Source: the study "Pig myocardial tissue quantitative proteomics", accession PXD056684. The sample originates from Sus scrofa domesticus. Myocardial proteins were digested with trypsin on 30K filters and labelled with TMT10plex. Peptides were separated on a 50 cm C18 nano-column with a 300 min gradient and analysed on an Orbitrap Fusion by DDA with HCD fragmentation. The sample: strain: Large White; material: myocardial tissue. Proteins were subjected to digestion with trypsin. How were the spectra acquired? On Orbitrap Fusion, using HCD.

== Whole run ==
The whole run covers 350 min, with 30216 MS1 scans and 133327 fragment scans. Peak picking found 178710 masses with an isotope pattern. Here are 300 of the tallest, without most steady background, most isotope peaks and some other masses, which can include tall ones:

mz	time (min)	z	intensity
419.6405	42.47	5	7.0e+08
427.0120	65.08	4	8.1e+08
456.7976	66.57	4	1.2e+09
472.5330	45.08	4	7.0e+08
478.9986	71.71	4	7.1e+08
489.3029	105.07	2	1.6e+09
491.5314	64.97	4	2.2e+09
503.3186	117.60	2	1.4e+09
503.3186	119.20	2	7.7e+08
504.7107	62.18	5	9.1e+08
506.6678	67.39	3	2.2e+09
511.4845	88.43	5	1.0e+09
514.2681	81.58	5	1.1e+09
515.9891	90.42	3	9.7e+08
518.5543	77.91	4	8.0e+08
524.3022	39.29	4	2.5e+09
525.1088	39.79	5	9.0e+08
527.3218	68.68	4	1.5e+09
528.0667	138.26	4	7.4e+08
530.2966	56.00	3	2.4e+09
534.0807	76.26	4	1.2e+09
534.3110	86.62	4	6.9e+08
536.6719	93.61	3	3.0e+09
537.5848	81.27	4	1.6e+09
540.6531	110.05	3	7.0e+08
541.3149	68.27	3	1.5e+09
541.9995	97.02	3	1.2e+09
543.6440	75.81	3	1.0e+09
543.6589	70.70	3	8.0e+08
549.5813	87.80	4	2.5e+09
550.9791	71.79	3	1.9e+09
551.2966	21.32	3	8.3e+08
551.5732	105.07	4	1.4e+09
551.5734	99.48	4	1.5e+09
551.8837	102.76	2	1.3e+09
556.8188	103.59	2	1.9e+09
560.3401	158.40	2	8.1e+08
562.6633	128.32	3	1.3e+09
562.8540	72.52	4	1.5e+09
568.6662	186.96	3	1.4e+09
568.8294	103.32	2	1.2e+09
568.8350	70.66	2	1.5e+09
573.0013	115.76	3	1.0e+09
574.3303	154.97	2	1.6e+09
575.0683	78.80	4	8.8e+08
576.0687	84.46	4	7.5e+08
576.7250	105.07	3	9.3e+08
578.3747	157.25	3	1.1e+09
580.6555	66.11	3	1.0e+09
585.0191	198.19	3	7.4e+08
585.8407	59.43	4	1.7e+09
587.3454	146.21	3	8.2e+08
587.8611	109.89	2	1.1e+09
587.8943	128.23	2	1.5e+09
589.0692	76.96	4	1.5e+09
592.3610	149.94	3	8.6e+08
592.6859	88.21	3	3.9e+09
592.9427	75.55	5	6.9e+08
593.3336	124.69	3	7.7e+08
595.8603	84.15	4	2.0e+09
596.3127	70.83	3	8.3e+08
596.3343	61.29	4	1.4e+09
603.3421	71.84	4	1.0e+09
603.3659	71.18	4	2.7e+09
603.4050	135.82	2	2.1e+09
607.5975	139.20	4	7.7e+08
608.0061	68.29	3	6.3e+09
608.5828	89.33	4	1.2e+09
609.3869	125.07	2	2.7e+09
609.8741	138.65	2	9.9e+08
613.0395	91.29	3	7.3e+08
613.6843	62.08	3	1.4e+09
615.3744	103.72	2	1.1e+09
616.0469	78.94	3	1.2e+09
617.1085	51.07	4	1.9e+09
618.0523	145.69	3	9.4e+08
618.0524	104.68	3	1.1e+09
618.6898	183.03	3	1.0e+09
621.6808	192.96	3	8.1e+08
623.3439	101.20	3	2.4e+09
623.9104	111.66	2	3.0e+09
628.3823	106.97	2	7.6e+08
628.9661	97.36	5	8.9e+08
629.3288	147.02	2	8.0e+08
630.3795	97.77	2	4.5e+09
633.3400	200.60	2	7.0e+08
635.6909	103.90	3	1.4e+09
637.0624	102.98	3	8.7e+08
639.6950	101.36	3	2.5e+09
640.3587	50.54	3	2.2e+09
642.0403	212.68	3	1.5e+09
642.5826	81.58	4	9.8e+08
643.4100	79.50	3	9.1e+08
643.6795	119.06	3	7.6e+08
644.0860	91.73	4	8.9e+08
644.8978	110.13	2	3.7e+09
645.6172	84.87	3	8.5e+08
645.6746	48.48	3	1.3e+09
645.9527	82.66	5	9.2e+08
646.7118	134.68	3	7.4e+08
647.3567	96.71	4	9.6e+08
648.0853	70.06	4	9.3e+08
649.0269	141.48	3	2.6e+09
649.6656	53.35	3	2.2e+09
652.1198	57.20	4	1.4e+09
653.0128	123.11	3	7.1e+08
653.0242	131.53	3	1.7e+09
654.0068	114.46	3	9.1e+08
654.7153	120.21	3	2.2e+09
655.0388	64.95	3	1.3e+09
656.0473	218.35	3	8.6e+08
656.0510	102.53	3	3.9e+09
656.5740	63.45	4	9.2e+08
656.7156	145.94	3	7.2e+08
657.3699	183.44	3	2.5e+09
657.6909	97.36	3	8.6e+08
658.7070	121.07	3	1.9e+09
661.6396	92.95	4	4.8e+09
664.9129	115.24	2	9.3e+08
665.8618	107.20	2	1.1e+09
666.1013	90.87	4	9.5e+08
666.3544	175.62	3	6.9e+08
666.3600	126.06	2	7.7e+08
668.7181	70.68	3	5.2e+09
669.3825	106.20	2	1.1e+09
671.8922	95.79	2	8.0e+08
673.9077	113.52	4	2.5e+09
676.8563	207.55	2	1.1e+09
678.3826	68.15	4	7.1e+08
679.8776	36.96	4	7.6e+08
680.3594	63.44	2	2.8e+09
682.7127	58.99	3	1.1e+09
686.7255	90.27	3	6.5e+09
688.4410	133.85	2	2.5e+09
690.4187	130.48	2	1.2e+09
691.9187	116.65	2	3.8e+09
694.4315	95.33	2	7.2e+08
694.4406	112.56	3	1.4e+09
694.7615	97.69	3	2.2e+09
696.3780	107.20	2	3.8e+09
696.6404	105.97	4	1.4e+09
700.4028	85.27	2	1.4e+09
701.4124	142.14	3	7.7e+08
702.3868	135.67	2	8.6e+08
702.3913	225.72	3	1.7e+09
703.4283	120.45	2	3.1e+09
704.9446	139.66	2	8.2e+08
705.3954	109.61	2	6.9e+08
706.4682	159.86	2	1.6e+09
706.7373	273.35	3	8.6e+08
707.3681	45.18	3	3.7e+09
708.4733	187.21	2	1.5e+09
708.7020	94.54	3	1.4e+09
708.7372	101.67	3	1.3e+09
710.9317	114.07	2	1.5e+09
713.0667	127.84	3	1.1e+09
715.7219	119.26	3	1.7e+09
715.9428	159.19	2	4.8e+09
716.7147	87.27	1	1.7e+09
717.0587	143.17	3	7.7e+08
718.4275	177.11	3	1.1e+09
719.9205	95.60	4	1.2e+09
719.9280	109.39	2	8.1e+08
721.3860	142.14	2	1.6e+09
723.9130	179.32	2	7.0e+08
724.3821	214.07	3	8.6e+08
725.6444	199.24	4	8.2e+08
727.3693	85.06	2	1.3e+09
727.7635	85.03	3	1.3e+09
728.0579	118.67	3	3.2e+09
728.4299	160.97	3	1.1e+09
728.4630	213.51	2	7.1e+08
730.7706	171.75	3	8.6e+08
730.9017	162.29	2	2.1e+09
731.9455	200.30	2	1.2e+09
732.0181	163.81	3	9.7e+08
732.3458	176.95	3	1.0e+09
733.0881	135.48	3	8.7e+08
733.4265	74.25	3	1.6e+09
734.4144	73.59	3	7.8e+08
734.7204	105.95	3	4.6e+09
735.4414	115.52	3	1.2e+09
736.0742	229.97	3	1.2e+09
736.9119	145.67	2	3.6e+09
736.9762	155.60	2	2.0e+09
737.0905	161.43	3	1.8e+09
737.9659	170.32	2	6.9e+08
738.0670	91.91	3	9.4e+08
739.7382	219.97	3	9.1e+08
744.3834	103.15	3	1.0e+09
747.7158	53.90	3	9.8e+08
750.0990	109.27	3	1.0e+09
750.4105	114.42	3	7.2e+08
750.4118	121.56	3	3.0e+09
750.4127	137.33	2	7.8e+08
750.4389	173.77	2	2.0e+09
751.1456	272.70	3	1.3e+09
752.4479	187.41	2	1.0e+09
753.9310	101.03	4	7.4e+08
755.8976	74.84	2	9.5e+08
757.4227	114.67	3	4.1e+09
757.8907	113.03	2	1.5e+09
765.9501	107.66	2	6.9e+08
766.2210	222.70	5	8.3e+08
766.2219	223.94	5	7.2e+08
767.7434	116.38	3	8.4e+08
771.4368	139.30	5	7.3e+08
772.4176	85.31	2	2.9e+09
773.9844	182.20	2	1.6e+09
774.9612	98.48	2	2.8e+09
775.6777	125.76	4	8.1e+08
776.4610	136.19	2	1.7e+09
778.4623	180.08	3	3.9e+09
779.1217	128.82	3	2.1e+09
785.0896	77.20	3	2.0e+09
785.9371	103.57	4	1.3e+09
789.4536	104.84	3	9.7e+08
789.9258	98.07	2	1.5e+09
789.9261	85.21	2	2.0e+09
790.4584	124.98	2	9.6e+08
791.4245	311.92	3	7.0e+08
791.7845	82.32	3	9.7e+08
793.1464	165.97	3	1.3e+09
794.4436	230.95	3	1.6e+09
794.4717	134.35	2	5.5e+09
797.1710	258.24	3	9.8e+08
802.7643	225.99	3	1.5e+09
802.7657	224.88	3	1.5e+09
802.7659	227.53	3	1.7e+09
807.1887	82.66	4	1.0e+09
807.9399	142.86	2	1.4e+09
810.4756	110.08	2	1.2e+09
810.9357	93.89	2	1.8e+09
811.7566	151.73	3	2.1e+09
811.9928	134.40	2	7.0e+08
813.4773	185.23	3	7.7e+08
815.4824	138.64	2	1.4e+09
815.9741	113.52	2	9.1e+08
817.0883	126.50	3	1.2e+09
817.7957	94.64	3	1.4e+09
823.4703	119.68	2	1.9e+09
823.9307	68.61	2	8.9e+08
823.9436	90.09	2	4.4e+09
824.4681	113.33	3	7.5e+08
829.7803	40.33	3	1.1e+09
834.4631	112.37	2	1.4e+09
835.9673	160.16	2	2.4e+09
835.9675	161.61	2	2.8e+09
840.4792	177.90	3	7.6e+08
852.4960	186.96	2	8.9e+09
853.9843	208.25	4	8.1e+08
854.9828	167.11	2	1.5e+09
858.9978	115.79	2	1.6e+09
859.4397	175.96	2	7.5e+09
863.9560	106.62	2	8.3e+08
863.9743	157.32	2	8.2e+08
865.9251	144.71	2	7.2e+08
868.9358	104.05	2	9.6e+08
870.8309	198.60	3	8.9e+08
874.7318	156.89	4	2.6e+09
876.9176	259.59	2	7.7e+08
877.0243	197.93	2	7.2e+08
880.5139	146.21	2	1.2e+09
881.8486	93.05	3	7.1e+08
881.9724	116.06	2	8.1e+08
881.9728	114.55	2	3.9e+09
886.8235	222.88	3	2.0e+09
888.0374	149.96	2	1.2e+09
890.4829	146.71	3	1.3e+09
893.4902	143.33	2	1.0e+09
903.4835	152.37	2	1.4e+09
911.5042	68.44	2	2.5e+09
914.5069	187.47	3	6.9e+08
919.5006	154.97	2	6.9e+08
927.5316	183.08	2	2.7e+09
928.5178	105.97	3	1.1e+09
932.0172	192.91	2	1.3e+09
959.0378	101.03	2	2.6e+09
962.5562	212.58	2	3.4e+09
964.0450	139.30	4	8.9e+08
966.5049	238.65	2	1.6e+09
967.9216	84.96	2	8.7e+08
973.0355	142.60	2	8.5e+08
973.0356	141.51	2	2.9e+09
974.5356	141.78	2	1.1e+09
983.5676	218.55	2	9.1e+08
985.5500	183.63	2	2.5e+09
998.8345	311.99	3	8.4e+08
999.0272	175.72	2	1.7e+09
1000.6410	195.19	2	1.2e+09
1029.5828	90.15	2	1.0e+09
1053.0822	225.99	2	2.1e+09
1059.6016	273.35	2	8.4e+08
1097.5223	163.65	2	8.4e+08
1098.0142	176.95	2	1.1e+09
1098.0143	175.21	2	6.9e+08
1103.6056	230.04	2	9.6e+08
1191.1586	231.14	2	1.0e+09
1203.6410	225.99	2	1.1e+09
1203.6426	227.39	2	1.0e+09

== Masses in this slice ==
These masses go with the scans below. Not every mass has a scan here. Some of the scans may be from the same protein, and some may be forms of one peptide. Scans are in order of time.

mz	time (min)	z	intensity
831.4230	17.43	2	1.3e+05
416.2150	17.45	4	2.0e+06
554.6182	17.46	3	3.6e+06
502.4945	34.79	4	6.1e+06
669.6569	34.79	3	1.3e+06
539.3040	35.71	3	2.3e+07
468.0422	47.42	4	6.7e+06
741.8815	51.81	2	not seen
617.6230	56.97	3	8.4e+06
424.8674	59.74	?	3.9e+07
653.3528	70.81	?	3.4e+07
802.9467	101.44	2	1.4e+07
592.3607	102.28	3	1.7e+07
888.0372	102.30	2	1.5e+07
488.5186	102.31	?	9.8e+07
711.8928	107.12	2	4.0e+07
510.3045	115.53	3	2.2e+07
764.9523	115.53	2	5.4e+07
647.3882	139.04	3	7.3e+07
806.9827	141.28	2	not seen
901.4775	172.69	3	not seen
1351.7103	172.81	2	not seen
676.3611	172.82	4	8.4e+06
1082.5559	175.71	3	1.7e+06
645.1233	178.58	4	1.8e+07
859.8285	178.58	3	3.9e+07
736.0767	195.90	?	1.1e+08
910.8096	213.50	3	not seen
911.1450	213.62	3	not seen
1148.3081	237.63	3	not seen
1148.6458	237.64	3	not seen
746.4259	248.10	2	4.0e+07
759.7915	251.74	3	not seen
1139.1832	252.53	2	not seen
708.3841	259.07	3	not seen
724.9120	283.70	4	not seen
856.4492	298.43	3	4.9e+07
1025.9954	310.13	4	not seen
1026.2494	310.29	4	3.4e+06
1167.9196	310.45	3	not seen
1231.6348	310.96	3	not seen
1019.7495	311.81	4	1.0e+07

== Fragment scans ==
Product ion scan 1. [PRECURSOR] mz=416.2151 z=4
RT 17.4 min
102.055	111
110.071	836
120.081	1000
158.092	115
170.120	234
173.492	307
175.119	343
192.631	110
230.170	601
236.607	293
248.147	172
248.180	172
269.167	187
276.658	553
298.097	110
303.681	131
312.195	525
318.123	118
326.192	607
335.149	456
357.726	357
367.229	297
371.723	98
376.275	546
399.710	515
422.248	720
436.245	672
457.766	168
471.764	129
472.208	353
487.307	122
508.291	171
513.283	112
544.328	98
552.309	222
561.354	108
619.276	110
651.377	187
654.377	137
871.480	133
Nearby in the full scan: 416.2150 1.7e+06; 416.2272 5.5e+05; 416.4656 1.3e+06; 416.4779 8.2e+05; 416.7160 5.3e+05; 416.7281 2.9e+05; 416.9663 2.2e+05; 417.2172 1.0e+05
Top hit: (tmt)-VREGAEATFHC(cam)R, near certain
Protein: non-specific serine/threonine protein kinase (A0A8D1NFF7)
Interpreted peaks:
mz,ion
102.055,imm. E
110.071,imm. H
120.081,imm. F
158.092,y1-NH3
175.119,y1
230.170,intact tag
236.607,y3²⁺
298.097,int HC(cam)
318.123,y2-NH3
335.149,y2
371.723,b5²⁺
436.245,b6²⁺
471.764,b7²⁺
472.208,y3
513.283,b8-H2O²⁺
619.276,y4
654.377,b4-NH3
871.480,b6

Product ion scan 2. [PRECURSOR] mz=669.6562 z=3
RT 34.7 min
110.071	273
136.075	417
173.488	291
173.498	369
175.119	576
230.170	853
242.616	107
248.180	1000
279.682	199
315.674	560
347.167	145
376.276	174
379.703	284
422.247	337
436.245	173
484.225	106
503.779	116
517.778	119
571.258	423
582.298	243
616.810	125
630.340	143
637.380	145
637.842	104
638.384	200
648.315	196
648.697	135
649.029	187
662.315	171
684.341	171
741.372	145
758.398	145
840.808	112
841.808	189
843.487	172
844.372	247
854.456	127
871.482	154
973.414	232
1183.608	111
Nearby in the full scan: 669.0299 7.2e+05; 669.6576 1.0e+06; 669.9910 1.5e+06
Top hit: (tmt)-REDAGLYEC(cam)ISHGDR, near certain
Protein: non-specific serine/threonine protein kinase (A0A8D1NFF7)
Interpreted peaks:
mz,ion
110.071,imm. H
136.075,imm. Y
175.119,y1
230.170,intact tag
242.616,y4²⁺
315.674,b3²⁺
347.167,y3
379.703,b5²⁺
436.245,b6²⁺
484.225,y4
517.778,b7²⁺
571.258,y5
582.298,b8²⁺
630.340,b3
662.315,b9²⁺
684.341,y6
741.372,b5-NH3
758.398,b5
843.487,a6
844.372,y7
854.456,b6-NH3
871.482,b6
973.414,y8

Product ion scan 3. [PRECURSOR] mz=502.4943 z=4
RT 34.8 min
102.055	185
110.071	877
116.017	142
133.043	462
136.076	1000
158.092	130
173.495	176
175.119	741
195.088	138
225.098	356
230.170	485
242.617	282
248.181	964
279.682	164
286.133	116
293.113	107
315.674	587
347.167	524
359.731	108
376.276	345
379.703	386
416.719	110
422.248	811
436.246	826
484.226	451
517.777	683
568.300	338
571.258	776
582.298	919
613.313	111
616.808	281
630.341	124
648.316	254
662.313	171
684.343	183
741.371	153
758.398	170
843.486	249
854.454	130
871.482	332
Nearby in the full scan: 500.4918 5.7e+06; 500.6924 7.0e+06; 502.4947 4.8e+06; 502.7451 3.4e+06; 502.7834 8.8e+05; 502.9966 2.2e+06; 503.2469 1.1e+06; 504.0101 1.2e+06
The same neutral mass as scan 2, at another charge and at about the same time. The peaks in common include scan 2's b8²⁺, b9²⁺, y1, y3, y4, y4²⁺, y5 and y6.
Top hit: (tmt)-REDAGLYEC(cam)ISHGDR, near certain
Protein: non-specific serine/threonine protein kinase (A0A8D1NFF7)
Interpreted peaks:
mz,ion
102.055,imm. E
110.071,imm. H
133.043,imm. C(cam)
136.076,imm. Y
158.092,y1-NH3
175.119,y1
195.088,int HG
225.098,int SH
230.170,intact tag
242.617,y4²⁺
286.133,y5²⁺
293.113,int YE
315.674,b3²⁺
347.167,y3
379.703,b5²⁺
436.246,b6²⁺
484.226,y4
517.777,b7²⁺
571.258,y5
582.298,b8²⁺
613.313,b3-NH3
630.341,b3
662.313,b9²⁺
684.343,y6
741.371,b5-NH3
758.398,b5
843.486,a6
854.454,b6-NH3
871.482,b6

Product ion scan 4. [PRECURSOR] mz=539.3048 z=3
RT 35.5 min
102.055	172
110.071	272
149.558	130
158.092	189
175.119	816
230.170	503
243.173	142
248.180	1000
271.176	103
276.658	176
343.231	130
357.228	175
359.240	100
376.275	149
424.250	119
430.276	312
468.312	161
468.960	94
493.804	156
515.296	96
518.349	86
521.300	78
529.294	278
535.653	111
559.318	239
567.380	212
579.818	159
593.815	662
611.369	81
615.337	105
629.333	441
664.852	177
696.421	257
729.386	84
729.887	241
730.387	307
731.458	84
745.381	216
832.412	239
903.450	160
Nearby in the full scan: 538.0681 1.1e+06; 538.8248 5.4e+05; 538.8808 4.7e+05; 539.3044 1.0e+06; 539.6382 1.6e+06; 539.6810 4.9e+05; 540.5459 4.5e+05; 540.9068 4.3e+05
Top hit: (tmt)-VRVEASGEEAALR, near certain
Protein: non-specific serine/threonine protein kinase (A0A8D1NFF7)
Interpreted peaks:
mz,ion
102.055,imm. E
158.092,y1-NH3
175.119,y1
230.170,intact tag
243.173,b2²⁺
271.176,y2-NH3
357.228,b4²⁺
359.240,y3
430.276,y4
468.312,b2-NH3
529.294,b8²⁺
559.318,y5
567.380,b3-NH3
593.815,b9²⁺
629.333,b10²⁺
664.852,b11²⁺
696.421,b4-NH3
745.381,y7
832.412,y8
903.450,y9

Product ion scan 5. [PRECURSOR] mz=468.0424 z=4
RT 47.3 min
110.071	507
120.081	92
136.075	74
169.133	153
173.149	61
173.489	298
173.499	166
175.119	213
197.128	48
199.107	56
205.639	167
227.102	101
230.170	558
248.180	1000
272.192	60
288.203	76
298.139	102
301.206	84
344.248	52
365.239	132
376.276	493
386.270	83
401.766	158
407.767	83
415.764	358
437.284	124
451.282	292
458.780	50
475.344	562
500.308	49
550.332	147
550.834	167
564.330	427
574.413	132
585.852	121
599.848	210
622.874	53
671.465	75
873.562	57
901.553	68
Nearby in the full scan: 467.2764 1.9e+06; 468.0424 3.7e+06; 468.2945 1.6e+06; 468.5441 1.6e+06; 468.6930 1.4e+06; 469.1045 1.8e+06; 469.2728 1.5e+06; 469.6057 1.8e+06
Top hit: (tmt)-RPPLHAPEAPVVK(tmt), near certain
Protein: non-specific serine/threonine protein kinase (A0A8D1NFF7)
Interpreted peaks:
mz,ion
110.071,imm. H
169.133,int PV-CO
197.128,int PV
199.107,int PE-CO
227.102,int PE
230.170,intact tag
298.139,int APE
376.276,y1
386.270,b1
415.764,b5²⁺
451.282,b6²⁺
475.344,y2
564.330,b8²⁺
574.413,y3
599.848,b9²⁺
671.465,y4
873.562,a6
901.553,b6

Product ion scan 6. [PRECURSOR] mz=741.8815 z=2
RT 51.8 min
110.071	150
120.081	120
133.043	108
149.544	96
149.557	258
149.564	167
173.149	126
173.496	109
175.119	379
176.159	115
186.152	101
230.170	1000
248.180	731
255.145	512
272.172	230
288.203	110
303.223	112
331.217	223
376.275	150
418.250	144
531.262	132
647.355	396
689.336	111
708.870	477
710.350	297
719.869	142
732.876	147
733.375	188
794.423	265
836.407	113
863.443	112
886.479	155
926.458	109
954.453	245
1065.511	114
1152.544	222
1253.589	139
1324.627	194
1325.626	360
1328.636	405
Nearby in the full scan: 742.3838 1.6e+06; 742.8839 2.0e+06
Top hit: (tmt)-TSTQFC(cam)VSAPR, near certain
Protein: non-specific serine/threonine protein kinase (A0A8D1NFF7)
Interpreted peaks:
mz,ion
120.081,imm. F
133.043,imm. C(cam)
175.119,y1
230.170,intact tag
255.145,y2-NH3
272.172,y2
303.223,a1
331.217,b1
418.250,b2
647.355,b4
689.336,y6
732.876,parent-H2O²⁺
733.375,parent-NH3²⁺
794.423,b5
836.407,y7
926.458,a6
954.453,b6
1065.511,y9
1152.544,y10

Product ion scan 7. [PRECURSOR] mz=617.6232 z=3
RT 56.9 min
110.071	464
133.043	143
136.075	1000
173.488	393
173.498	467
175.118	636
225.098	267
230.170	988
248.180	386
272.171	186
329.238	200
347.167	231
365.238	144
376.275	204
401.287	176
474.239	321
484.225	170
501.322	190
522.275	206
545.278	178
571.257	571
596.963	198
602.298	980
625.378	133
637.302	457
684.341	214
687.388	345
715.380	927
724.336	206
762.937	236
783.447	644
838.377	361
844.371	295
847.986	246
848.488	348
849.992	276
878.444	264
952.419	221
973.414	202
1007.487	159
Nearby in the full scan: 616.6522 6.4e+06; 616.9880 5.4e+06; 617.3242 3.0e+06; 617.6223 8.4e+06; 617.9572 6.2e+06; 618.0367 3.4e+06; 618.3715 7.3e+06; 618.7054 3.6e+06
Compared with scan 2, the neutral mass is about 156.10 Da lighter. Recurring here: scan 2's y1, y3, y4, y5, y6, y7 and y8. Shifted by that mass: scan 2's b3 to 474.239 (b2 here), b5 to 602.298 (b4 here), b6 to 715.380 (b5 here).
Top hit: (tmt)-EDAGLYEC(cam)ISHGDR, near certain
Protein: non-specific serine/threonine protein kinase (A0A8D1NFF7)
Interpreted peaks:
mz,ion
110.071,imm. H
133.043,imm. C(cam)
136.075,imm. Y
175.118,y1
225.098,int SH
230.170,intact tag
347.167,y3
474.239,b2
484.225,y4
545.278,b3
571.257,y5
602.298,b4
684.341,y6
687.388,a5
715.380,b5
844.371,y7
878.444,b6
973.414,y8
1007.487,b7
Further peaks fit a co-eluting peptide: (tmt)-YEDSNNLGTSHLLR (3+, m/z 616.65): y3 401.287, b2 522.275, y5 625.378, b3 637.302, b4 724.336, y7 783.447, b5 838.377, b6 952.419

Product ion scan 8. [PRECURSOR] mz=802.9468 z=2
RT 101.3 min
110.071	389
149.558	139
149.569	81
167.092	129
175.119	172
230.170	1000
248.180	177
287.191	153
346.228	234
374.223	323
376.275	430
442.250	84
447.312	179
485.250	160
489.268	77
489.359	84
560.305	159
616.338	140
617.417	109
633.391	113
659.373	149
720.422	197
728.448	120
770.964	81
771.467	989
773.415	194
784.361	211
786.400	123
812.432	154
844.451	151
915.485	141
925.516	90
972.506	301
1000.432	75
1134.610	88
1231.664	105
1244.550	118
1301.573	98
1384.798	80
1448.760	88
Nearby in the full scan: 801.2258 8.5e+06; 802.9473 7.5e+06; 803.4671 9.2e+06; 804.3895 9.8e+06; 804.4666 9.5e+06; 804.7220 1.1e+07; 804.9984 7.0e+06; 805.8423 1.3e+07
Top hit: (tmt)-GSPPMSVSWAK(tmt), near certain
Protein: non-specific serine/threonine protein kinase (A0A8D1NFF7)
Interpreted peaks:
mz,ion
230.170,intact tag
287.191,b1
346.228,a2
374.223,b2
376.275,y1
447.312,y2
616.338,y9²⁺
633.391,y3
720.422,y4
786.400,b6
972.506,b8
1134.610,y8
1231.664,y9

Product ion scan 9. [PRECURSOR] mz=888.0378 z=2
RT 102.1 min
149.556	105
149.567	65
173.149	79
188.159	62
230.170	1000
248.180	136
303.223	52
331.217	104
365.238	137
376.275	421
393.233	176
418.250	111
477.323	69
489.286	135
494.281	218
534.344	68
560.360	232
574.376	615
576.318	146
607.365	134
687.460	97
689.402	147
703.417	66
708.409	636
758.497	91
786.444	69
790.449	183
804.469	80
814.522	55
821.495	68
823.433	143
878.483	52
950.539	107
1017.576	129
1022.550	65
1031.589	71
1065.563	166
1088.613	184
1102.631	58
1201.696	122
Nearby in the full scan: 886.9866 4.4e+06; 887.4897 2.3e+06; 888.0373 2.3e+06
Top hit: (tmt)-TSASLTVQALPTK(tmt), very likely
Protein: non-specific serine/threonine protein kinase (A0A8D1NFF7)
Interpreted peaks:
mz,ion
230.170,intact tag
303.223,a1
331.217,b1
376.275,y1
418.250,b2
477.323,y2
489.286,b3
574.376,y3
576.318,b4
687.460,y4
689.402,b5
758.497,y5
790.449,b6
1017.576,b8
1088.613,b9
1201.696,b10

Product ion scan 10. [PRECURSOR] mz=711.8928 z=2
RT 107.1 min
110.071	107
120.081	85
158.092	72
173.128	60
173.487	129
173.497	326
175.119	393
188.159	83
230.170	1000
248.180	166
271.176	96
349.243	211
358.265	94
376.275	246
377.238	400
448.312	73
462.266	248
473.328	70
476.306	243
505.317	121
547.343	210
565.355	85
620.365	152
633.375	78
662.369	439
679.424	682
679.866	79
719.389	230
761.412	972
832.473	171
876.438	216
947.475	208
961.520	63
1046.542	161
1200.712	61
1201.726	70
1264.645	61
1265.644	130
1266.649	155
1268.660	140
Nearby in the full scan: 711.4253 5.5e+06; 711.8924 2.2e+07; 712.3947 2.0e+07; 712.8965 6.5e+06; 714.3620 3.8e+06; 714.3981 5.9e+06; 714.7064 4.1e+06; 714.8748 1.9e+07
Top hit: (tmt)-FVAN(deam)GIESSIR, near certain
Protein: non-specific serine/threonine protein kinase (A0A8D1NFF7)
Interpreted peaks:
mz,ion
120.081,imm. F
158.092,y1-NH3
175.119,y1
230.170,intact tag
271.176,y2-NH3
349.243,a1
377.238,b1
448.312,a2
462.266,y4
476.306,b2
547.343,b3
662.369,b4
719.389,b5
761.412,y7
832.473,b6
876.438,y8
947.475,y9
961.520,b7
1046.542,y10

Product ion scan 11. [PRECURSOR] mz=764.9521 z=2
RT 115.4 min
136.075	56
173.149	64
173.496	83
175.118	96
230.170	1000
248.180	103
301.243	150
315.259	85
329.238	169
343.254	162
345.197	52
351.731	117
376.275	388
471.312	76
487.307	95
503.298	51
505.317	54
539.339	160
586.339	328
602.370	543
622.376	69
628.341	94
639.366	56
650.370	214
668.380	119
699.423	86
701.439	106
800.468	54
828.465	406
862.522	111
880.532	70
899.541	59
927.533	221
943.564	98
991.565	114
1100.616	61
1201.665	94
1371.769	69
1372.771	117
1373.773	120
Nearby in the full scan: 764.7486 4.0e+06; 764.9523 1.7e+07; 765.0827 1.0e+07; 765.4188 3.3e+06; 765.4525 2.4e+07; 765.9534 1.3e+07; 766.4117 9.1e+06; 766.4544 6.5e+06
Top hit: (tmt)-LQDLEVPEK(tmt), near certain
Protein: non-specific serine/threonine protein kinase (A0A8D1NFF7)
Interpreted peaks:
mz,ion
230.170,intact tag
315.259,a1
343.254,b1
376.275,y1
471.312,b2
487.307,y2-H2O
505.317,y2
586.339,b3
602.370,y3
699.423,b4
701.439,y4
800.468,a5
828.465,b5
899.541,a6
927.533,b6
943.564,y6
Further peaks fit a co-eluting peptide: (tmt)-VTGYIVEYK(tmt) (2+, m/z 765.45): y2 539.339, b4 650.370, y3 668.380, b6 862.522, y5 880.532, b7 991.565, y7 1100.616, y8 1201.665

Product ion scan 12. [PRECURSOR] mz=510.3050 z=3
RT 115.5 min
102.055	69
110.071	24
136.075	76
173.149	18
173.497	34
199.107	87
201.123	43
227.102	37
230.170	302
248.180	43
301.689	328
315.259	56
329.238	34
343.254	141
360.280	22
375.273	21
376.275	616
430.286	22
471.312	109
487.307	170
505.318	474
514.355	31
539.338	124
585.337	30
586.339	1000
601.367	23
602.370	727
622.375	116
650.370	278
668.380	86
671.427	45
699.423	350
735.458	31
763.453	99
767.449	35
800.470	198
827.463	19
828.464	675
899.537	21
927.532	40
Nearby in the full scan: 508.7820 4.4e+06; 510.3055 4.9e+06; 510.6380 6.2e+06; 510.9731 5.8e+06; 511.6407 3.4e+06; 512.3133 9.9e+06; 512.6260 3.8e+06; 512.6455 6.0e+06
Same neutral mass as scan 11, at another charge and at about the same time. Shared peaks include that scan's b2, b3, b4, b5, b6, y1, y2 and y3.
Top hit: (tmt)-LQDLEVPEK(tmt), near certain
Protein: non-specific serine/threonine protein kinase (A0A8D1NFF7)
Interpreted peaks:
mz,ion
102.055,imm. E
199.107,int PE-CO
227.102,int PE
230.170,intact tag
301.689,y3²⁺
315.259,a1
343.254,b1
376.275,y1
471.312,b2
487.307,y2-H2O
505.318,y2
586.339,b3
602.370,y3
671.427,a4
699.423,b4
800.470,a5
828.464,b5
899.537,a6
927.532,b6

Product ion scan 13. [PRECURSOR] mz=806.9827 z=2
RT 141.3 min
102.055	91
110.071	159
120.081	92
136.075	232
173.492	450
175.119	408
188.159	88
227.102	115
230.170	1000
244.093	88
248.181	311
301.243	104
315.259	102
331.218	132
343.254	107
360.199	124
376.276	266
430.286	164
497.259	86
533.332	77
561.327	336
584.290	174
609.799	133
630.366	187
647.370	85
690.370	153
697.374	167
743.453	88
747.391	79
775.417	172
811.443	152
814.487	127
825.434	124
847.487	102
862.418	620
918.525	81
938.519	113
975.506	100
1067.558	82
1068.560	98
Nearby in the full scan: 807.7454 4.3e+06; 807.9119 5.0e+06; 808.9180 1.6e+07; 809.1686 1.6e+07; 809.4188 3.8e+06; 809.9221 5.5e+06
Top hit: (tmt)-TVAELAVQGNLLR, near certain
Protein: non-specific serine/threonine protein kinase (A0A8D1NFF7)
Interpreted peaks:
mz,ion
102.055,imm. E
175.119,y1
230.170,intact tag
331.218,b1
430.286,b2
630.366,b4
743.453,b5
814.487,b6

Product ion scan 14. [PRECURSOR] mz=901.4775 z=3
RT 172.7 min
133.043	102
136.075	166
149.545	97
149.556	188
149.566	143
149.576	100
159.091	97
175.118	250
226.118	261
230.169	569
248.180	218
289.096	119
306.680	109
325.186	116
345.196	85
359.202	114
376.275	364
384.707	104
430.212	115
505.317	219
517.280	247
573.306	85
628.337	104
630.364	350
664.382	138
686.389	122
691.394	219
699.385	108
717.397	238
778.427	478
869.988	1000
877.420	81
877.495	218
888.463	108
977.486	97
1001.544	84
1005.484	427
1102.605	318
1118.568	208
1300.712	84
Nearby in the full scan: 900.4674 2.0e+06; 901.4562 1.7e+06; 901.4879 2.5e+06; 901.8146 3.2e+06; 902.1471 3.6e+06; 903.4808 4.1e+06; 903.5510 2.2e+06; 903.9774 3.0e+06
Top hit: (tmt)-DATLSC(cam)QIIGNPTPQVSWEK(tmt), near certain
Protein: non-specific serine/threonine protein kinase (A0A8D1NFF7)
Interpreted peaks:
mz,ion
133.043,imm. C(cam)
159.091,imm. W
226.118,int PQ
230.169,intact tag
289.096,int C(cam)Q
325.186,int PQV
345.196,b1
376.275,y1
505.317,y2
517.280,b3
630.364,b4
691.394,y3
699.385,b5-H2O
717.397,b5
778.427,y4
877.420,b6
877.495,y5
977.486,a7
1005.484,b7
1102.605,y7
1118.568,b8
1300.712,y9

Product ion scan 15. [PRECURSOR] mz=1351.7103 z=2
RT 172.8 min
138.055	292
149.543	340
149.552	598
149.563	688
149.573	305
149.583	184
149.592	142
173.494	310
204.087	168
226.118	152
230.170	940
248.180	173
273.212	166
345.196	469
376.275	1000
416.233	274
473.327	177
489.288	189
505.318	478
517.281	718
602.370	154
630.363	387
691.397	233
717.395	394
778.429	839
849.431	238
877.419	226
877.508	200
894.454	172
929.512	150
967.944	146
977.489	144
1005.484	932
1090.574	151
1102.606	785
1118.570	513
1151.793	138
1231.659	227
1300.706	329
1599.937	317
The same neutral mass as scan 14, in a different charge state and at about the same time. Shared peaks include that scan's b7, b8, y1, y2, y3, y4, y7 and y9.
Top hit: (tmt)-DATLSC(cam)QIIGNPTPQVSWEK(tmt), near certain
Protein: non-specific serine/threonine protein kinase (A0A8D1NFF7)
Interpreted peaks:
mz,ion
226.118,int PQ
230.170,intact tag
345.196,b1
376.275,y1
416.233,b2
489.288,a3
505.318,y2
517.281,b3
602.370,a4
630.363,b4
691.397,y3
717.395,b5
778.429,y4
849.431,a6
877.419,b6
977.489,a7
1005.484,b7
1090.574,a8
1102.606,y7
1118.570,b8
1231.659,b9
1300.706,y9

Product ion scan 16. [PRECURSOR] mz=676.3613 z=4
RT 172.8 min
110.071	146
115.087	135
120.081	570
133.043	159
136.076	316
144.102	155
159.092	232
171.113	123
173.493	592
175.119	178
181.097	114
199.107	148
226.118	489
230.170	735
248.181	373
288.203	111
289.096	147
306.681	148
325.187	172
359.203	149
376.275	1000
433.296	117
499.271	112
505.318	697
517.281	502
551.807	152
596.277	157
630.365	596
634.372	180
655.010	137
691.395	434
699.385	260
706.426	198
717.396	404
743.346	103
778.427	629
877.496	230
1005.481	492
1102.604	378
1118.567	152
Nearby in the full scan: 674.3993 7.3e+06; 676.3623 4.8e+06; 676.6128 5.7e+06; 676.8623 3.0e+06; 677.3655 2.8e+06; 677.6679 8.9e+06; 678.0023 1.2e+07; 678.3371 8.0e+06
Same neutral mass as scan 14, at another charge and at about the same time. Shared peaks include scan 14's b7, b8, y1, y2, y3, y4, y5 and y7.
Top hit: (tmt)-DATLSC(cam)QIIGNPTPQVSWEK(tmt), near certain
Protein: non-specific serine/threonine protein kinase (A0A8D1NFF7)
Interpreted peaks:
mz,ion
133.043,imm. C(cam)
159.092,imm. W
171.113,int IG
181.097,int PT-H2O
199.107,int PT
226.118,int PQ
230.170,intact tag
289.096,int C(cam)Q
325.187,int PQV
376.275,y1
499.271,b3-H2O
505.318,y2
517.281,b3
551.807,y7²⁺
630.365,b4
691.395,y3
699.385,b5-H2O
717.396,b5
778.427,y4
877.496,y5
1005.481,b7
1102.604,y7
1118.567,b8

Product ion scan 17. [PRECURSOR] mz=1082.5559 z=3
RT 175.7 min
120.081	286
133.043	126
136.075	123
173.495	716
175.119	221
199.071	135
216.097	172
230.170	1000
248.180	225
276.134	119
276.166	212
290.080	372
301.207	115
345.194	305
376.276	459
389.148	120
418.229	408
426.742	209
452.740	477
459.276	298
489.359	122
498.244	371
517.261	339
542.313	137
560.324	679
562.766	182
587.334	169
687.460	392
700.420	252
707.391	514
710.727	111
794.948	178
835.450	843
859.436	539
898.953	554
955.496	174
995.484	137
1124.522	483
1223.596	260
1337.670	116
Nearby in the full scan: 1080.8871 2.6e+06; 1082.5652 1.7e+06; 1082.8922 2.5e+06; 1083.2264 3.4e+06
Top hit: (tmt)-ASATFQC(cam)EVLLPATESAWYK(tmt)EETR, near certain
Protein: non-specific serine/threonine protein kinase (A0A8D1NFF7)
Interpreted peaks:
mz,ion
120.081,imm. F
133.043,imm. C(cam)
136.075,imm. Y
175.119,y1
230.170,intact tag
276.166,y2
301.207,b1
389.148,int C(cam)EV
459.276,b3
542.313,b4-H2O
560.324,b4
707.391,b5
835.450,b6
898.953,y13²⁺
955.496,y14²⁺
995.484,b7
1124.522,b8
1223.596,b9

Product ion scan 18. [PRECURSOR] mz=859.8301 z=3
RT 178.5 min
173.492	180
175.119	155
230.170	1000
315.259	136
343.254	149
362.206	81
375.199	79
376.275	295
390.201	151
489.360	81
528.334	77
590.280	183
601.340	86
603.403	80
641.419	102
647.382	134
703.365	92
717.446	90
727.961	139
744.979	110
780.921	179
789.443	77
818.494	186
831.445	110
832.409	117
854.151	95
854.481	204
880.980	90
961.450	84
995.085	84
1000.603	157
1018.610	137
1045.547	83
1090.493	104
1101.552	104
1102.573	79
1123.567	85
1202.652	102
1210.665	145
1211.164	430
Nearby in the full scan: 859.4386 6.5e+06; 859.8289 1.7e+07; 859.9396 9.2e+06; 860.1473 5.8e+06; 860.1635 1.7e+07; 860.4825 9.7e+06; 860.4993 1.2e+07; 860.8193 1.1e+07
Top hit: (tmt)-LSC(cam)FVTGEPK(tmt)PEIVWK(tmt), very likely
Protein: non-specific serine/threonine protein kinase (A0A8D1NFF7)
Interpreted peaks:
mz,ion
230.170,intact tag
315.259,a1
343.254,b1
376.275,y1
727.961,y8²⁺
789.443,b10²⁺
854.151,parent-NH3³⁺
854.481,parent-NH3³⁺+i
1000.603,y6
1123.567,b8
Further peaks fit a co-eluting peptide: (tmt)-C(cam)AELEEELK(tmt)TVTNNLK(tmt) (3+, m/z 860.15): y2 489.360, b3 590.280, y3 603.403, b4 703.365, y4 717.446, y5 818.494, b5 832.409, b6 961.450, y7 1018.610, b7 1090.493

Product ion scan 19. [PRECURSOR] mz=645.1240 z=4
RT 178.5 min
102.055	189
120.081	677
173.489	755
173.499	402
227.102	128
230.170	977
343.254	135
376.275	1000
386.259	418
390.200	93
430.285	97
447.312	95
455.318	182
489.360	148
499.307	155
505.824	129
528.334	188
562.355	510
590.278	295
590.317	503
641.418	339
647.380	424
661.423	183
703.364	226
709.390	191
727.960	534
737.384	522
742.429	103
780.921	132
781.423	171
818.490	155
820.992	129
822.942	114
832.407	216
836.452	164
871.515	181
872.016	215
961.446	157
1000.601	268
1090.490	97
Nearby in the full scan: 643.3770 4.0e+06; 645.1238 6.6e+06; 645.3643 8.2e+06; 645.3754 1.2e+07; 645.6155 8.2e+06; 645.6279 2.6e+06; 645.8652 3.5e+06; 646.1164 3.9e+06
Same neutral mass as scan 18, in a different charge state and at about the same time. Recurring here: that scan's b1, y1, y6 and y8²⁺.
Top hit: (tmt)-LSC(cam)FVTGEPK(tmt)PEIVWK(tmt), near certain
Protein: non-specific serine/threonine protein kinase (A0A8D1NFF7)
Interpreted peaks:
mz,ion
102.055,imm. E
120.081,imm. F
227.102,int EP
230.170,intact tag
343.254,b1
376.275,y1
430.285,b2
455.318,int PK(tmt)
562.355,y2
590.317,b3
661.423,y3
709.390,a4
727.960,y8²⁺
737.384,b4
780.921,b10-NH3²⁺
781.423,b10-NH3²⁺+i
820.992,y10²⁺
836.452,b5
871.515,y11²⁺
872.016,y11²⁺+i
1000.601,y6
Further peaks fit a co-eluting peptide: (tmt)-C(cam)AELEEELK(tmt)TVTNNLK(tmt) (4+, m/z 645.36): y2 489.360, b3 590.278, b4 703.364, y5 818.490, b5 832.407, b6 961.446, b7 1090.490

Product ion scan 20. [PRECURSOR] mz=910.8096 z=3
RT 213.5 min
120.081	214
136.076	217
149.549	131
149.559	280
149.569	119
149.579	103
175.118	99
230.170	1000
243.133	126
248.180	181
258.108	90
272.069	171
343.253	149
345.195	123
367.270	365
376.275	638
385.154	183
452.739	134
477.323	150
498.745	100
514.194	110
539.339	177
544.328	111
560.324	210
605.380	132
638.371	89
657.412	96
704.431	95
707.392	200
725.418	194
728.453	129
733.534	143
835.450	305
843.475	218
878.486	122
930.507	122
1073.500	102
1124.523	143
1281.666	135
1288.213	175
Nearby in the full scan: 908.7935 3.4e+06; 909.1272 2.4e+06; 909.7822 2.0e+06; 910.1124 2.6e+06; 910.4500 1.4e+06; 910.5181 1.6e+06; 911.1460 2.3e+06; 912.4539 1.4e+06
Against scan 17, the neutral mass is about 515.24 Da lighter. Recurring here: that scan's b4, b5, b6 and b8.
Top hit: (tmt)-ASATFQC(cam)EVLLPATESAWYK(tmt), very likely
Protein: non-specific serine/threonine protein kinase (A0A8D1NFF7)
Interpreted peaks:
mz,ion
120.081,imm. F
136.076,imm. Y
230.170,intact tag
376.275,y1
539.339,y2
560.324,b4
707.392,b5
725.418,y3
835.450,b6
1124.523,b8
1281.666,y9
Further peaks fit a co-eluting peptide: (tmt)-LGGSLADSYLDEGFLLDK(tmt)K(tmt) (3+, m/z 910.18): b4 544.328, b5 657.412, b6 728.453, y2 733.534, b7 843.475, b8 930.507

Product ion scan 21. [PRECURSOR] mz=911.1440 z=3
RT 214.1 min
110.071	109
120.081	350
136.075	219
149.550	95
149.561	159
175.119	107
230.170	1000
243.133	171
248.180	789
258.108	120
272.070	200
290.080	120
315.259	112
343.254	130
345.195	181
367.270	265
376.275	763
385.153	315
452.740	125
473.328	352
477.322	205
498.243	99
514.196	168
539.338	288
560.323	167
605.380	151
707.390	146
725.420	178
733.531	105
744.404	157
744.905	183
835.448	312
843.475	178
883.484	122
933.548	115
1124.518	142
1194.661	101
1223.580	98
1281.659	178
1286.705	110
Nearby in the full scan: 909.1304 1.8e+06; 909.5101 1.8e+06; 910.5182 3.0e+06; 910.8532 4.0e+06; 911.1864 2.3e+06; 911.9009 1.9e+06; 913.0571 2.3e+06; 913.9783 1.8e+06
Top hit: (tmt)-ASATFQC(cam)EVLLPATESAWYK(tmt) at M+1, near certain
Protein: non-specific serine/threonine protein kinase (A0A8D1NFF7)
Interpreted peaks:
mz,ion
120.081,imm. F
136.075,imm. Y
230.170,intact tag
376.275,y1
539.338,y2
560.323,b4
707.390,b5
725.420,y3
835.448,b6
883.484,y5
1124.518,b8
1223.580,b9
1281.659,y9

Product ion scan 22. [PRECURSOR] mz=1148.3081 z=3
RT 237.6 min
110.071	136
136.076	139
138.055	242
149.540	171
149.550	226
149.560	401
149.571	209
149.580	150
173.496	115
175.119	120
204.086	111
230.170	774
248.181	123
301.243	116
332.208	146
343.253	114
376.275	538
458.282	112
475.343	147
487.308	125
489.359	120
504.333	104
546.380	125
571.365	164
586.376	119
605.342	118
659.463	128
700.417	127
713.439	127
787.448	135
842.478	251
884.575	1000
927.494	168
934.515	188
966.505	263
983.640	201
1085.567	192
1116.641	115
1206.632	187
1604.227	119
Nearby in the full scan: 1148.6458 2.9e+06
Top hit: (tmt)-VSAVNSFGQSPYLEFPGTVHLVPQLAVK(tmt), very likely
Protein: non-specific serine/threonine protein kinase (A0A8D1NFF7)
Interpreted peaks:
mz,ion
110.071,imm. H
136.076,imm. Y
230.170,intact tag
301.243,a1
376.275,y1
475.343,y2
487.308,b3
546.380,y3
586.376,b4
605.342,int PGTVHL
659.463,y4
700.417,b5
787.448,b6
884.575,y6
934.515,b7
983.640,y7
1206.632,b10

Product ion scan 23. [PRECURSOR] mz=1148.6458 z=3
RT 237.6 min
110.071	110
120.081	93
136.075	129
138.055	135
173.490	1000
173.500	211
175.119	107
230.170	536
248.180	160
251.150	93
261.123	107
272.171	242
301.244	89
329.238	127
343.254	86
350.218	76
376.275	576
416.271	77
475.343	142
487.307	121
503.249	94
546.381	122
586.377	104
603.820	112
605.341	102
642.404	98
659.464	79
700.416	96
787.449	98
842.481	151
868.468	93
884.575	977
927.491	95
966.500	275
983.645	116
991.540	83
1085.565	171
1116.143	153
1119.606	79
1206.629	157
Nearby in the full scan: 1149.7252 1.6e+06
Top hit: (tmt)-VSAVNSFGQSPYLEFPGTVHLVPQLAVK(tmt) at M+1, near certain
Protein: non-specific serine/threonine protein kinase (A0A8D1NFF7)
Interpreted peaks:
mz,ion
110.071,imm. H
120.081,imm. F
136.075,imm. Y
230.170,intact tag
251.150,int HL
261.123,int PY
301.244,a1
329.238,b1
350.218,int VHL
376.275,y1
416.271,b2
475.343,y2
487.307,b3
503.249,int PYLE
546.381,y3
586.377,b4
605.341,int PGTVHL
659.464,y4
700.416,b5
787.449,b6
884.575,y6
983.645,y7
991.540,b8
1119.606,b9
1206.629,b10

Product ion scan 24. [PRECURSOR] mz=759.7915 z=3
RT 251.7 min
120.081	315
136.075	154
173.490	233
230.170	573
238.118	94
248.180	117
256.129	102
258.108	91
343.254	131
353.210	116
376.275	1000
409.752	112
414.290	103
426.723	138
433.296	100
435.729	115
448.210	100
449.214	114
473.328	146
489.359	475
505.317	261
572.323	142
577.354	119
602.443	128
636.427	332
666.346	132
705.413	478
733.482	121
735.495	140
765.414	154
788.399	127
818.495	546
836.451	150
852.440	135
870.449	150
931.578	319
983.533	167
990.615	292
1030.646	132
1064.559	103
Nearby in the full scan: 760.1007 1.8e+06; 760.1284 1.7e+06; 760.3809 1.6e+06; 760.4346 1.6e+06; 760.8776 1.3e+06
Top hit: (tmt)-IAYQLLVQEPSAVFIK(tmt), near certain
Protein: a variant or close relative of non-specific serine/threonine protein kinase (A0A8D1NFF7)
Interpreted peaks:
mz,ion
120.081,imm. F
136.075,imm. Y
230.170,intact tag
238.118,int PSA-H2O
256.129,int PSA
258.108,int QE
343.254,b1
376.275,y1
414.290,b2
489.359,y2
577.354,b3
636.427,y3
705.413,b4
735.495,y4
818.495,b5
931.578,b6
990.615,y7
1030.646,b7

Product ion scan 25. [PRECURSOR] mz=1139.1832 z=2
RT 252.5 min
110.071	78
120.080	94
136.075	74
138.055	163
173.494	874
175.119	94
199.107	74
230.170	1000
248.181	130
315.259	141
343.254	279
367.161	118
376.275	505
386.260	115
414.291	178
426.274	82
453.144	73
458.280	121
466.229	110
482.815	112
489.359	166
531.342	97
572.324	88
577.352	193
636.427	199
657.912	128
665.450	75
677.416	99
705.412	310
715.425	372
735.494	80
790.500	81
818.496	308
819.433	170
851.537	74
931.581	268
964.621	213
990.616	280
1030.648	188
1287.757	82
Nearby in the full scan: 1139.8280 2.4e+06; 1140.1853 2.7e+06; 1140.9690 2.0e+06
Same neutral mass as scan 24, at another charge. Shared peaks include that scan's b5, b6, b7, y1, y2, y3, y4 and y7.
Top hit: (tmt)-IAYQLLVQEPSAVFIK(tmt), near certain
Protein: a variant or close relative of non-specific serine/threonine protein kinase (A0A8D1NFF7)
Interpreted peaks:
mz,ion
120.080,imm. F
136.075,imm. Y
230.170,intact tag
315.259,a1
343.254,b1
376.275,y1
414.291,b2
489.359,y2
577.352,b3
636.427,y3
677.416,a4
705.412,b4
735.494,y4
790.500,a5
818.496,b5
931.581,b6
990.616,y7
1030.648,b7
1287.757,b9

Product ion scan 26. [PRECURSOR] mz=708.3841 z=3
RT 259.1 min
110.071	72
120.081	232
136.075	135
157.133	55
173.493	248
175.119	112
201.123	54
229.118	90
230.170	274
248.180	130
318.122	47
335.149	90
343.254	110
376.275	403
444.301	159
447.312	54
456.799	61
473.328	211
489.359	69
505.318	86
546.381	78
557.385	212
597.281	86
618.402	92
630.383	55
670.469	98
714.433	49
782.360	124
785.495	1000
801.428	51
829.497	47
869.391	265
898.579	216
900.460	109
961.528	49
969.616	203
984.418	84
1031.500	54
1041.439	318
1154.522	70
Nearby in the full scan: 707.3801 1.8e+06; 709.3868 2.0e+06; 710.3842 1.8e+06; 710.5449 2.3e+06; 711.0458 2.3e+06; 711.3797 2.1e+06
Top hit: (tmt)-LTILDLALGDSGQYVC(cam)R, near certain
Protein: non-specific serine/threonine protein kinase (A0A8D1NFF7)
Interpreted peaks:
mz,ion
136.075,imm. Y
175.119,y1
201.123,int LD-CO
229.118,int LD
230.170,intact tag
318.122,y2-NH3
335.149,y2
343.254,b1
444.301,b2
557.385,b3
597.281,y4
670.469,b4
782.360,y6
785.495,b5
869.391,y7
898.579,b6
969.616,b7
984.418,y8
1041.439,y9
1154.522,y10

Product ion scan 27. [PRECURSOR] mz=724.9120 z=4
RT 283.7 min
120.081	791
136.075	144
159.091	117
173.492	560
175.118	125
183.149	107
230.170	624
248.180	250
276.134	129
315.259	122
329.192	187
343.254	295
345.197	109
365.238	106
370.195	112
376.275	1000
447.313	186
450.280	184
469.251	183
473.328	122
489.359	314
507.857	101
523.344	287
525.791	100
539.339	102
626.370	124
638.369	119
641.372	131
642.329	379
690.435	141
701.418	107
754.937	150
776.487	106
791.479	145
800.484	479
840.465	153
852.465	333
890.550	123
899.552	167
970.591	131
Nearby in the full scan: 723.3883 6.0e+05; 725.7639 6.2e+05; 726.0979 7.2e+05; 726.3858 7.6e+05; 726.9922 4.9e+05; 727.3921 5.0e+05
Top hit: (tmt)-LHEEAQLLAELSDQAAAVTWLK(tmt) at M+2, likely
Protein: non-specific serine/threonine protein kinase (A0A8D1NFF7), if the peptide is right
Interpreted peaks:
mz,ion
159.091,imm. W
230.170,intact tag
315.259,a1
343.254,b1
376.275,y1
469.251,b6²⁺
489.359,y2
525.791,b7²⁺
776.487,y4

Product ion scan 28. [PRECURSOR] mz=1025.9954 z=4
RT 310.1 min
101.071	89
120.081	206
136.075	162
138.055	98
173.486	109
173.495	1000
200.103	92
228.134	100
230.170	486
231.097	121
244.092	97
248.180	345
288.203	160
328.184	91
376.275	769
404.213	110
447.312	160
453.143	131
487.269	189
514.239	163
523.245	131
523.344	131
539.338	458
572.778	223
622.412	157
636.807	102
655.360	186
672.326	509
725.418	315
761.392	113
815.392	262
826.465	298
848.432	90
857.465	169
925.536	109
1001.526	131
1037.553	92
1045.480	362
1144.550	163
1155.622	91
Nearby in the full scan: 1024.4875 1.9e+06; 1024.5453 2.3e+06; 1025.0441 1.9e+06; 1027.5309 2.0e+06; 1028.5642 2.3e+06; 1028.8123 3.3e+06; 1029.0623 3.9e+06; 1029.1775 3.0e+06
Top hit: (tmt)-EQPAC(cam)TEVQAMAGASATLNC(cam)EVAQAQTEVTWYK(tmt), very likely
Protein: a variant or close relative of non-specific serine/threonine protein kinase (A0A8D1NFF7)
Interpreted peaks:
mz,ion
101.071,imm. Q
136.075,imm. Y
200.103,int AGA
230.170,intact tag
376.275,y1
487.269,b2
539.338,y2
655.360,b4
725.418,y3
815.392,b5
826.465,y4
925.536,y5
1037.553,y6-NH3
1045.480,b7
1144.550,b8
1155.622,y7

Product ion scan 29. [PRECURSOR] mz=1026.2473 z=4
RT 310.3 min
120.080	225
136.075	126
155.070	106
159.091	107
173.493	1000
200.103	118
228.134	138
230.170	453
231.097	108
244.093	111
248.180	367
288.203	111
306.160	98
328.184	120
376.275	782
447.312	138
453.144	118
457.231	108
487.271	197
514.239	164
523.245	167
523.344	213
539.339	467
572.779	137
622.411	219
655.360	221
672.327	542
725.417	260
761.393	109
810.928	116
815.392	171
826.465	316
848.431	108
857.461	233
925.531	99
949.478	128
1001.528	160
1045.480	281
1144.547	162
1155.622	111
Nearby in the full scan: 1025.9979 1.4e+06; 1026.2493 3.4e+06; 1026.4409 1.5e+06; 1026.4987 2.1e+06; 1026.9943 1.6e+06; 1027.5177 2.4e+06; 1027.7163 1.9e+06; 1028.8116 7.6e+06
Top hit: (tmt)-EQPAC(cam)TEVQAMAGASATLNC(cam)EVAQAQTEVTWYK(tmt) at M+1, toss-up; or (tmt)-EQPAC(cam)TEVQAMAGASATLN(deam)C(cam)EVAQAQTEVTWYK(tmt), long shot; or (tmt)-EQPAC(cam)TEVQAMAGASATLNC(cam)EVAQ(deam)AQTEVTWYK(tmt), long shot; or (tmt)-EQPAC(cam)TEVQAMAGASATLNC(cam)EVAQAQ(deam)TEVTWYK(tmt), long shot
Protein: a variant or close relative of non-specific serine/threonine protein kinase (A0A8D1NFF7)
Interpreted peaks, taking the likeliest candidate:
mz,ion
136.075,imm. Y
159.091,imm. W
200.103,int AGA
230.170,intact tag
376.275,y1
487.271,b2
539.339,y2
655.360,b4
725.417,y3
815.392,b5
826.465,y4
925.531,y5
1045.480,b7
1144.547,b8
1155.622,y7

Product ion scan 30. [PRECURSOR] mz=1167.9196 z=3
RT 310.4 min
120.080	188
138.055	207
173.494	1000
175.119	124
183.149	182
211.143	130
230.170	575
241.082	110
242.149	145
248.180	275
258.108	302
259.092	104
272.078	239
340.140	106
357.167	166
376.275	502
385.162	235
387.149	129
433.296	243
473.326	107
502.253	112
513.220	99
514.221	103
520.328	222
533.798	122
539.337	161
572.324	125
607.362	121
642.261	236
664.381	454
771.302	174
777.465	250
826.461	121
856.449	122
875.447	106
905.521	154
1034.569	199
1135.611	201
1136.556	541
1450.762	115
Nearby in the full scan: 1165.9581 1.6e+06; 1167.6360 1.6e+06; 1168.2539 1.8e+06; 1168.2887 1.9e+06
Top hit: (tmt)-SEVQAMAGASATLNC(cam)EVAQAQTEVTWYK(tmt), toss-up
Protein: non-specific serine/threonine protein kinase (A0A8D1NFF7), if the peptide is right
Interpreted peaks:
mz,ion
230.170,intact tag
376.275,y1
539.337,y2
826.461,y4
875.447,b6

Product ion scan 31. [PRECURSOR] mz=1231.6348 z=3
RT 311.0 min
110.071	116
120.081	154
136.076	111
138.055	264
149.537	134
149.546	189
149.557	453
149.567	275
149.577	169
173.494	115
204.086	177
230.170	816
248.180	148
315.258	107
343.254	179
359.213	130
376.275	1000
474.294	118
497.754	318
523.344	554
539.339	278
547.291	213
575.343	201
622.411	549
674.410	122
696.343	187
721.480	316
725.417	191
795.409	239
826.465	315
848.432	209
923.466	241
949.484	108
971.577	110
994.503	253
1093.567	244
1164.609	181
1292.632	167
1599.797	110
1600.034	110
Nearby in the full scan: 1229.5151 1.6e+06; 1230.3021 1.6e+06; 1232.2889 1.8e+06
Top hit: (tmt)-SYSEVQAVAGASATLSC(cam)EVAQAQTEVTWYK(tmt), very likely
Protein: a variant or close relative of non-specific serine/threonine protein kinase (A0A8D1NFF7)
Interpreted peaks:
mz,ion
136.076,imm. Y
230.170,intact tag
376.275,y1
539.339,y2
696.343,b4
725.417,y3
795.409,b5
826.465,y4
923.466,b6
994.503,b7
1093.567,b8
1164.609,b9

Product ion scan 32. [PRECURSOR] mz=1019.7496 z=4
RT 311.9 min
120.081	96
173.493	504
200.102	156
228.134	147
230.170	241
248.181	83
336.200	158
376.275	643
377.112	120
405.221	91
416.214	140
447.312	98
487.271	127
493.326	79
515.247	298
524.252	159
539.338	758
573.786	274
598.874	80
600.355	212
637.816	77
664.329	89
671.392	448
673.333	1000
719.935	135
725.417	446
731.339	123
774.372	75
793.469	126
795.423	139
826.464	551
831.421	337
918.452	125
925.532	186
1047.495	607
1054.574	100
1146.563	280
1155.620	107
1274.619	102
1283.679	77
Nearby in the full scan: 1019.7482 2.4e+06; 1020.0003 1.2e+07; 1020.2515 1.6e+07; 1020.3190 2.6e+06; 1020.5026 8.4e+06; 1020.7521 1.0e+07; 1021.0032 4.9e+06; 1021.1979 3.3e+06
Top hit: (tmt)-EQLAC(cam)SEVQAMAGASATLSC(cam)EVAQAQTEVTWYK(tmt), near certain
Protein: a variant or close relative of non-specific serine/threonine protein kinase (A0A8D1NFF7)
Interpreted peaks:
mz,ion
200.102,int QA
228.134,int VQ
230.170,intact tag
376.275,y1
377.112,int C(cam)SE
405.221,y4-NH3²⁺
487.271,b2
539.338,y2
600.355,b3
671.392,b4
725.417,y3
826.464,y4
831.421,b5
918.452,b6
925.532,y5
1047.495,b7
1054.574,y6
1146.563,b8
1155.620,y7
1274.619,b9
1283.679,y8

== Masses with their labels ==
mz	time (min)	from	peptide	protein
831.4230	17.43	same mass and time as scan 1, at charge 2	(tmt)-VREGAEATFHC(cam)R	non-specific serine/threonine protein kinase (A0A8D1NFF7)
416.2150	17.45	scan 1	(tmt)-VREGAEATFHC(cam)R	non-specific serine/threonine protein kinase (A0A8D1NFF7)
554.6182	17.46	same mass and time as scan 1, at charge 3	(tmt)-VREGAEATFHC(cam)R	non-specific serine/threonine protein kinase (A0A8D1NFF7)
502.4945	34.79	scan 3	(tmt)-REDAGLYEC(cam)ISHGDR	non-specific serine/threonine protein kinase (A0A8D1NFF7)
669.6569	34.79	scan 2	(tmt)-REDAGLYEC(cam)ISHGDR	non-specific serine/threonine protein kinase (A0A8D1NFF7)
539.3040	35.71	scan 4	(tmt)-VRVEASGEEAALR	non-specific serine/threonine protein kinase (A0A8D1NFF7)
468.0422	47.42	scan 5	(tmt)-RPPLHAPEAPVVK(tmt)	non-specific serine/threonine protein kinase (A0A8D1NFF7)
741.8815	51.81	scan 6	(tmt)-TSTQFC(cam)VSAPR	non-specific serine/threonine protein kinase (A0A8D1NFF7)
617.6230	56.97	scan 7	(tmt)-EDAGLYEC(cam)ISHGDR	non-specific serine/threonine protein kinase (A0A8D1NFF7)
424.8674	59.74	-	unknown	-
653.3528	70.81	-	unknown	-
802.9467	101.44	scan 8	(tmt)-GSPPMSVSWAK(tmt)	non-specific serine/threonine protein kinase (A0A8D1NFF7)
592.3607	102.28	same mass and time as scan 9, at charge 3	(tmt)-TSASLTVQALPTK(tmt)	non-specific serine/threonine protein kinase (A0A8D1NFF7)
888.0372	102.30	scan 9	(tmt)-TSASLTVQALPTK(tmt)	non-specific serine/threonine protein kinase (A0A8D1NFF7)
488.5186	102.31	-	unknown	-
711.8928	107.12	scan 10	(tmt)-FVAN(deam)GIESSIR	non-specific serine/threonine protein kinase (A0A8D1NFF7)
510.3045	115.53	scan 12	(tmt)-LQDLEVPEK(tmt)	non-specific serine/threonine protein kinase (A0A8D1NFF7)
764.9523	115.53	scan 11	(tmt)-LQDLEVPEK(tmt)	non-specific serine/threonine protein kinase (A0A8D1NFF7)
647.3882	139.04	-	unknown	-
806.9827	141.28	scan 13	(tmt)-TVAELAVQGNLLR	non-specific serine/threonine protein kinase (A0A8D1NFF7)
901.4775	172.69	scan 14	(tmt)-DATLSC(cam)QIIGNPTPQVSWEK(tmt)	non-specific serine/threonine protein kinase (A0A8D1NFF7)
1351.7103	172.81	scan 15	(tmt)-DATLSC(cam)QIIGNPTPQVSWEK(tmt)	non-specific serine/threonine protein kinase (A0A8D1NFF7)
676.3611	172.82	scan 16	(tmt)-DATLSC(cam)QIIGNPTPQVSWEK(tmt)	non-specific serine/threonine protein kinase (A0A8D1NFF7)
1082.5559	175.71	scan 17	(tmt)-ASATFQC(cam)EVLLPATESAWYK(tmt)EETR	non-specific serine/threonine protein kinase (A0A8D1NFF7)
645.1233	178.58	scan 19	(tmt)-LSC(cam)FVTGEPK(tmt)PEIVWK(tmt)	non-specific serine/threonine protein kinase (A0A8D1NFF7)
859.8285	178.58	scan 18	(tmt)-LSC(cam)FVTGEPK(tmt)PEIVWK(tmt)	non-specific serine/threonine protein kinase (A0A8D1NFF7)
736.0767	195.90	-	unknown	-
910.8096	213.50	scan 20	(tmt)-ASATFQC(cam)EVLLPATESAWYK(tmt)	non-specific serine/threonine protein kinase (A0A8D1NFF7)
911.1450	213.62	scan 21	(tmt)-ASATFQC(cam)EVLLPATESAWYK(tmt) at M+1	non-specific serine/threonine protein kinase (A0A8D1NFF7)
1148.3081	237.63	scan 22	(tmt)-VSAVNSFGQSPYLEFPGTVHLVPQLAVK(tmt)	non-specific serine/threonine protein kinase (A0A8D1NFF7)
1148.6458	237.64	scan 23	(tmt)-VSAVNSFGQSPYLEFPGTVHLVPQLAVK(tmt) at M+1	non-specific serine/threonine protein kinase (A0A8D1NFF7)
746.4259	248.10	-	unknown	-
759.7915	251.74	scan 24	(tmt)-IAYQLLVQEPSAVFIK(tmt)	a variant or close relative of non-specific serine/threonine protein kinase (A0A8D1NFF7)
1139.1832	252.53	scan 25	(tmt)-IAYQLLVQEPSAVFIK(tmt)	a variant or close relative of non-specific serine/threonine protein kinase (A0A8D1NFF7)
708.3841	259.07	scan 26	(tmt)-LTILDLALGDSGQYVC(cam)R	non-specific serine/threonine protein kinase (A0A8D1NFF7)
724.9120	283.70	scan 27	(tmt)-LHEEAQLLAELSDQAAAVTWLK(tmt) at M+2 (uncertain)	non-specific serine/threonine protein kinase (A0A8D1NFF7), if the peptide is right
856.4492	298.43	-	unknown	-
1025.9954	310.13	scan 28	(tmt)-EQPAC(cam)TEVQAMAGASATLNC(cam)EVAQAQTEVTWYK(tmt)	a variant or close relative of non-specific serine/threonine protein kinase (A0A8D1NFF7)
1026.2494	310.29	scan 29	(tmt)-EQPAC(cam)TEVQAMAGASATLNC(cam)EVAQAQTEVTWYK(tmt) at M+1 (uncertain)	a variant or close relative of non-specific serine/threonine protein kinase (A0A8D1NFF7)
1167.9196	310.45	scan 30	(tmt)-SEVQAMAGASATLNC(cam)EVAQAQTEVTWYK(tmt) (uncertain)	non-specific serine/threonine protein kinase (A0A8D1NFF7), if the peptide is right
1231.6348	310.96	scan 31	(tmt)-SYSEVQAVAGASATLSC(cam)EVAQAQTEVTWYK(tmt)	a variant or close relative of non-specific serine/threonine protein kinase (A0A8D1NFF7)
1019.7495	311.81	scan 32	(tmt)-EQLAC(cam)SEVQAMAGASATLSC(cam)EVAQAQTEVTWYK(tmt)	a variant or close relative of non-specific serine/threonine protein kinase (A0A8D1NFF7)

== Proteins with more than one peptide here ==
- Scans 1, 2, 3, 4, 5, 6, 7, 8, 9, 10, 11, 12, 13, 14, 15, 16, 17, 18, 19, 20, 21, 22, 23, 24, 25, 26, 28, 29, 31 and 32: 21 peptides of non-specific serine/threonine protein kinase (A0A8D1NFF7) or of its close relatives. Scans 27 and 30 may belong here too.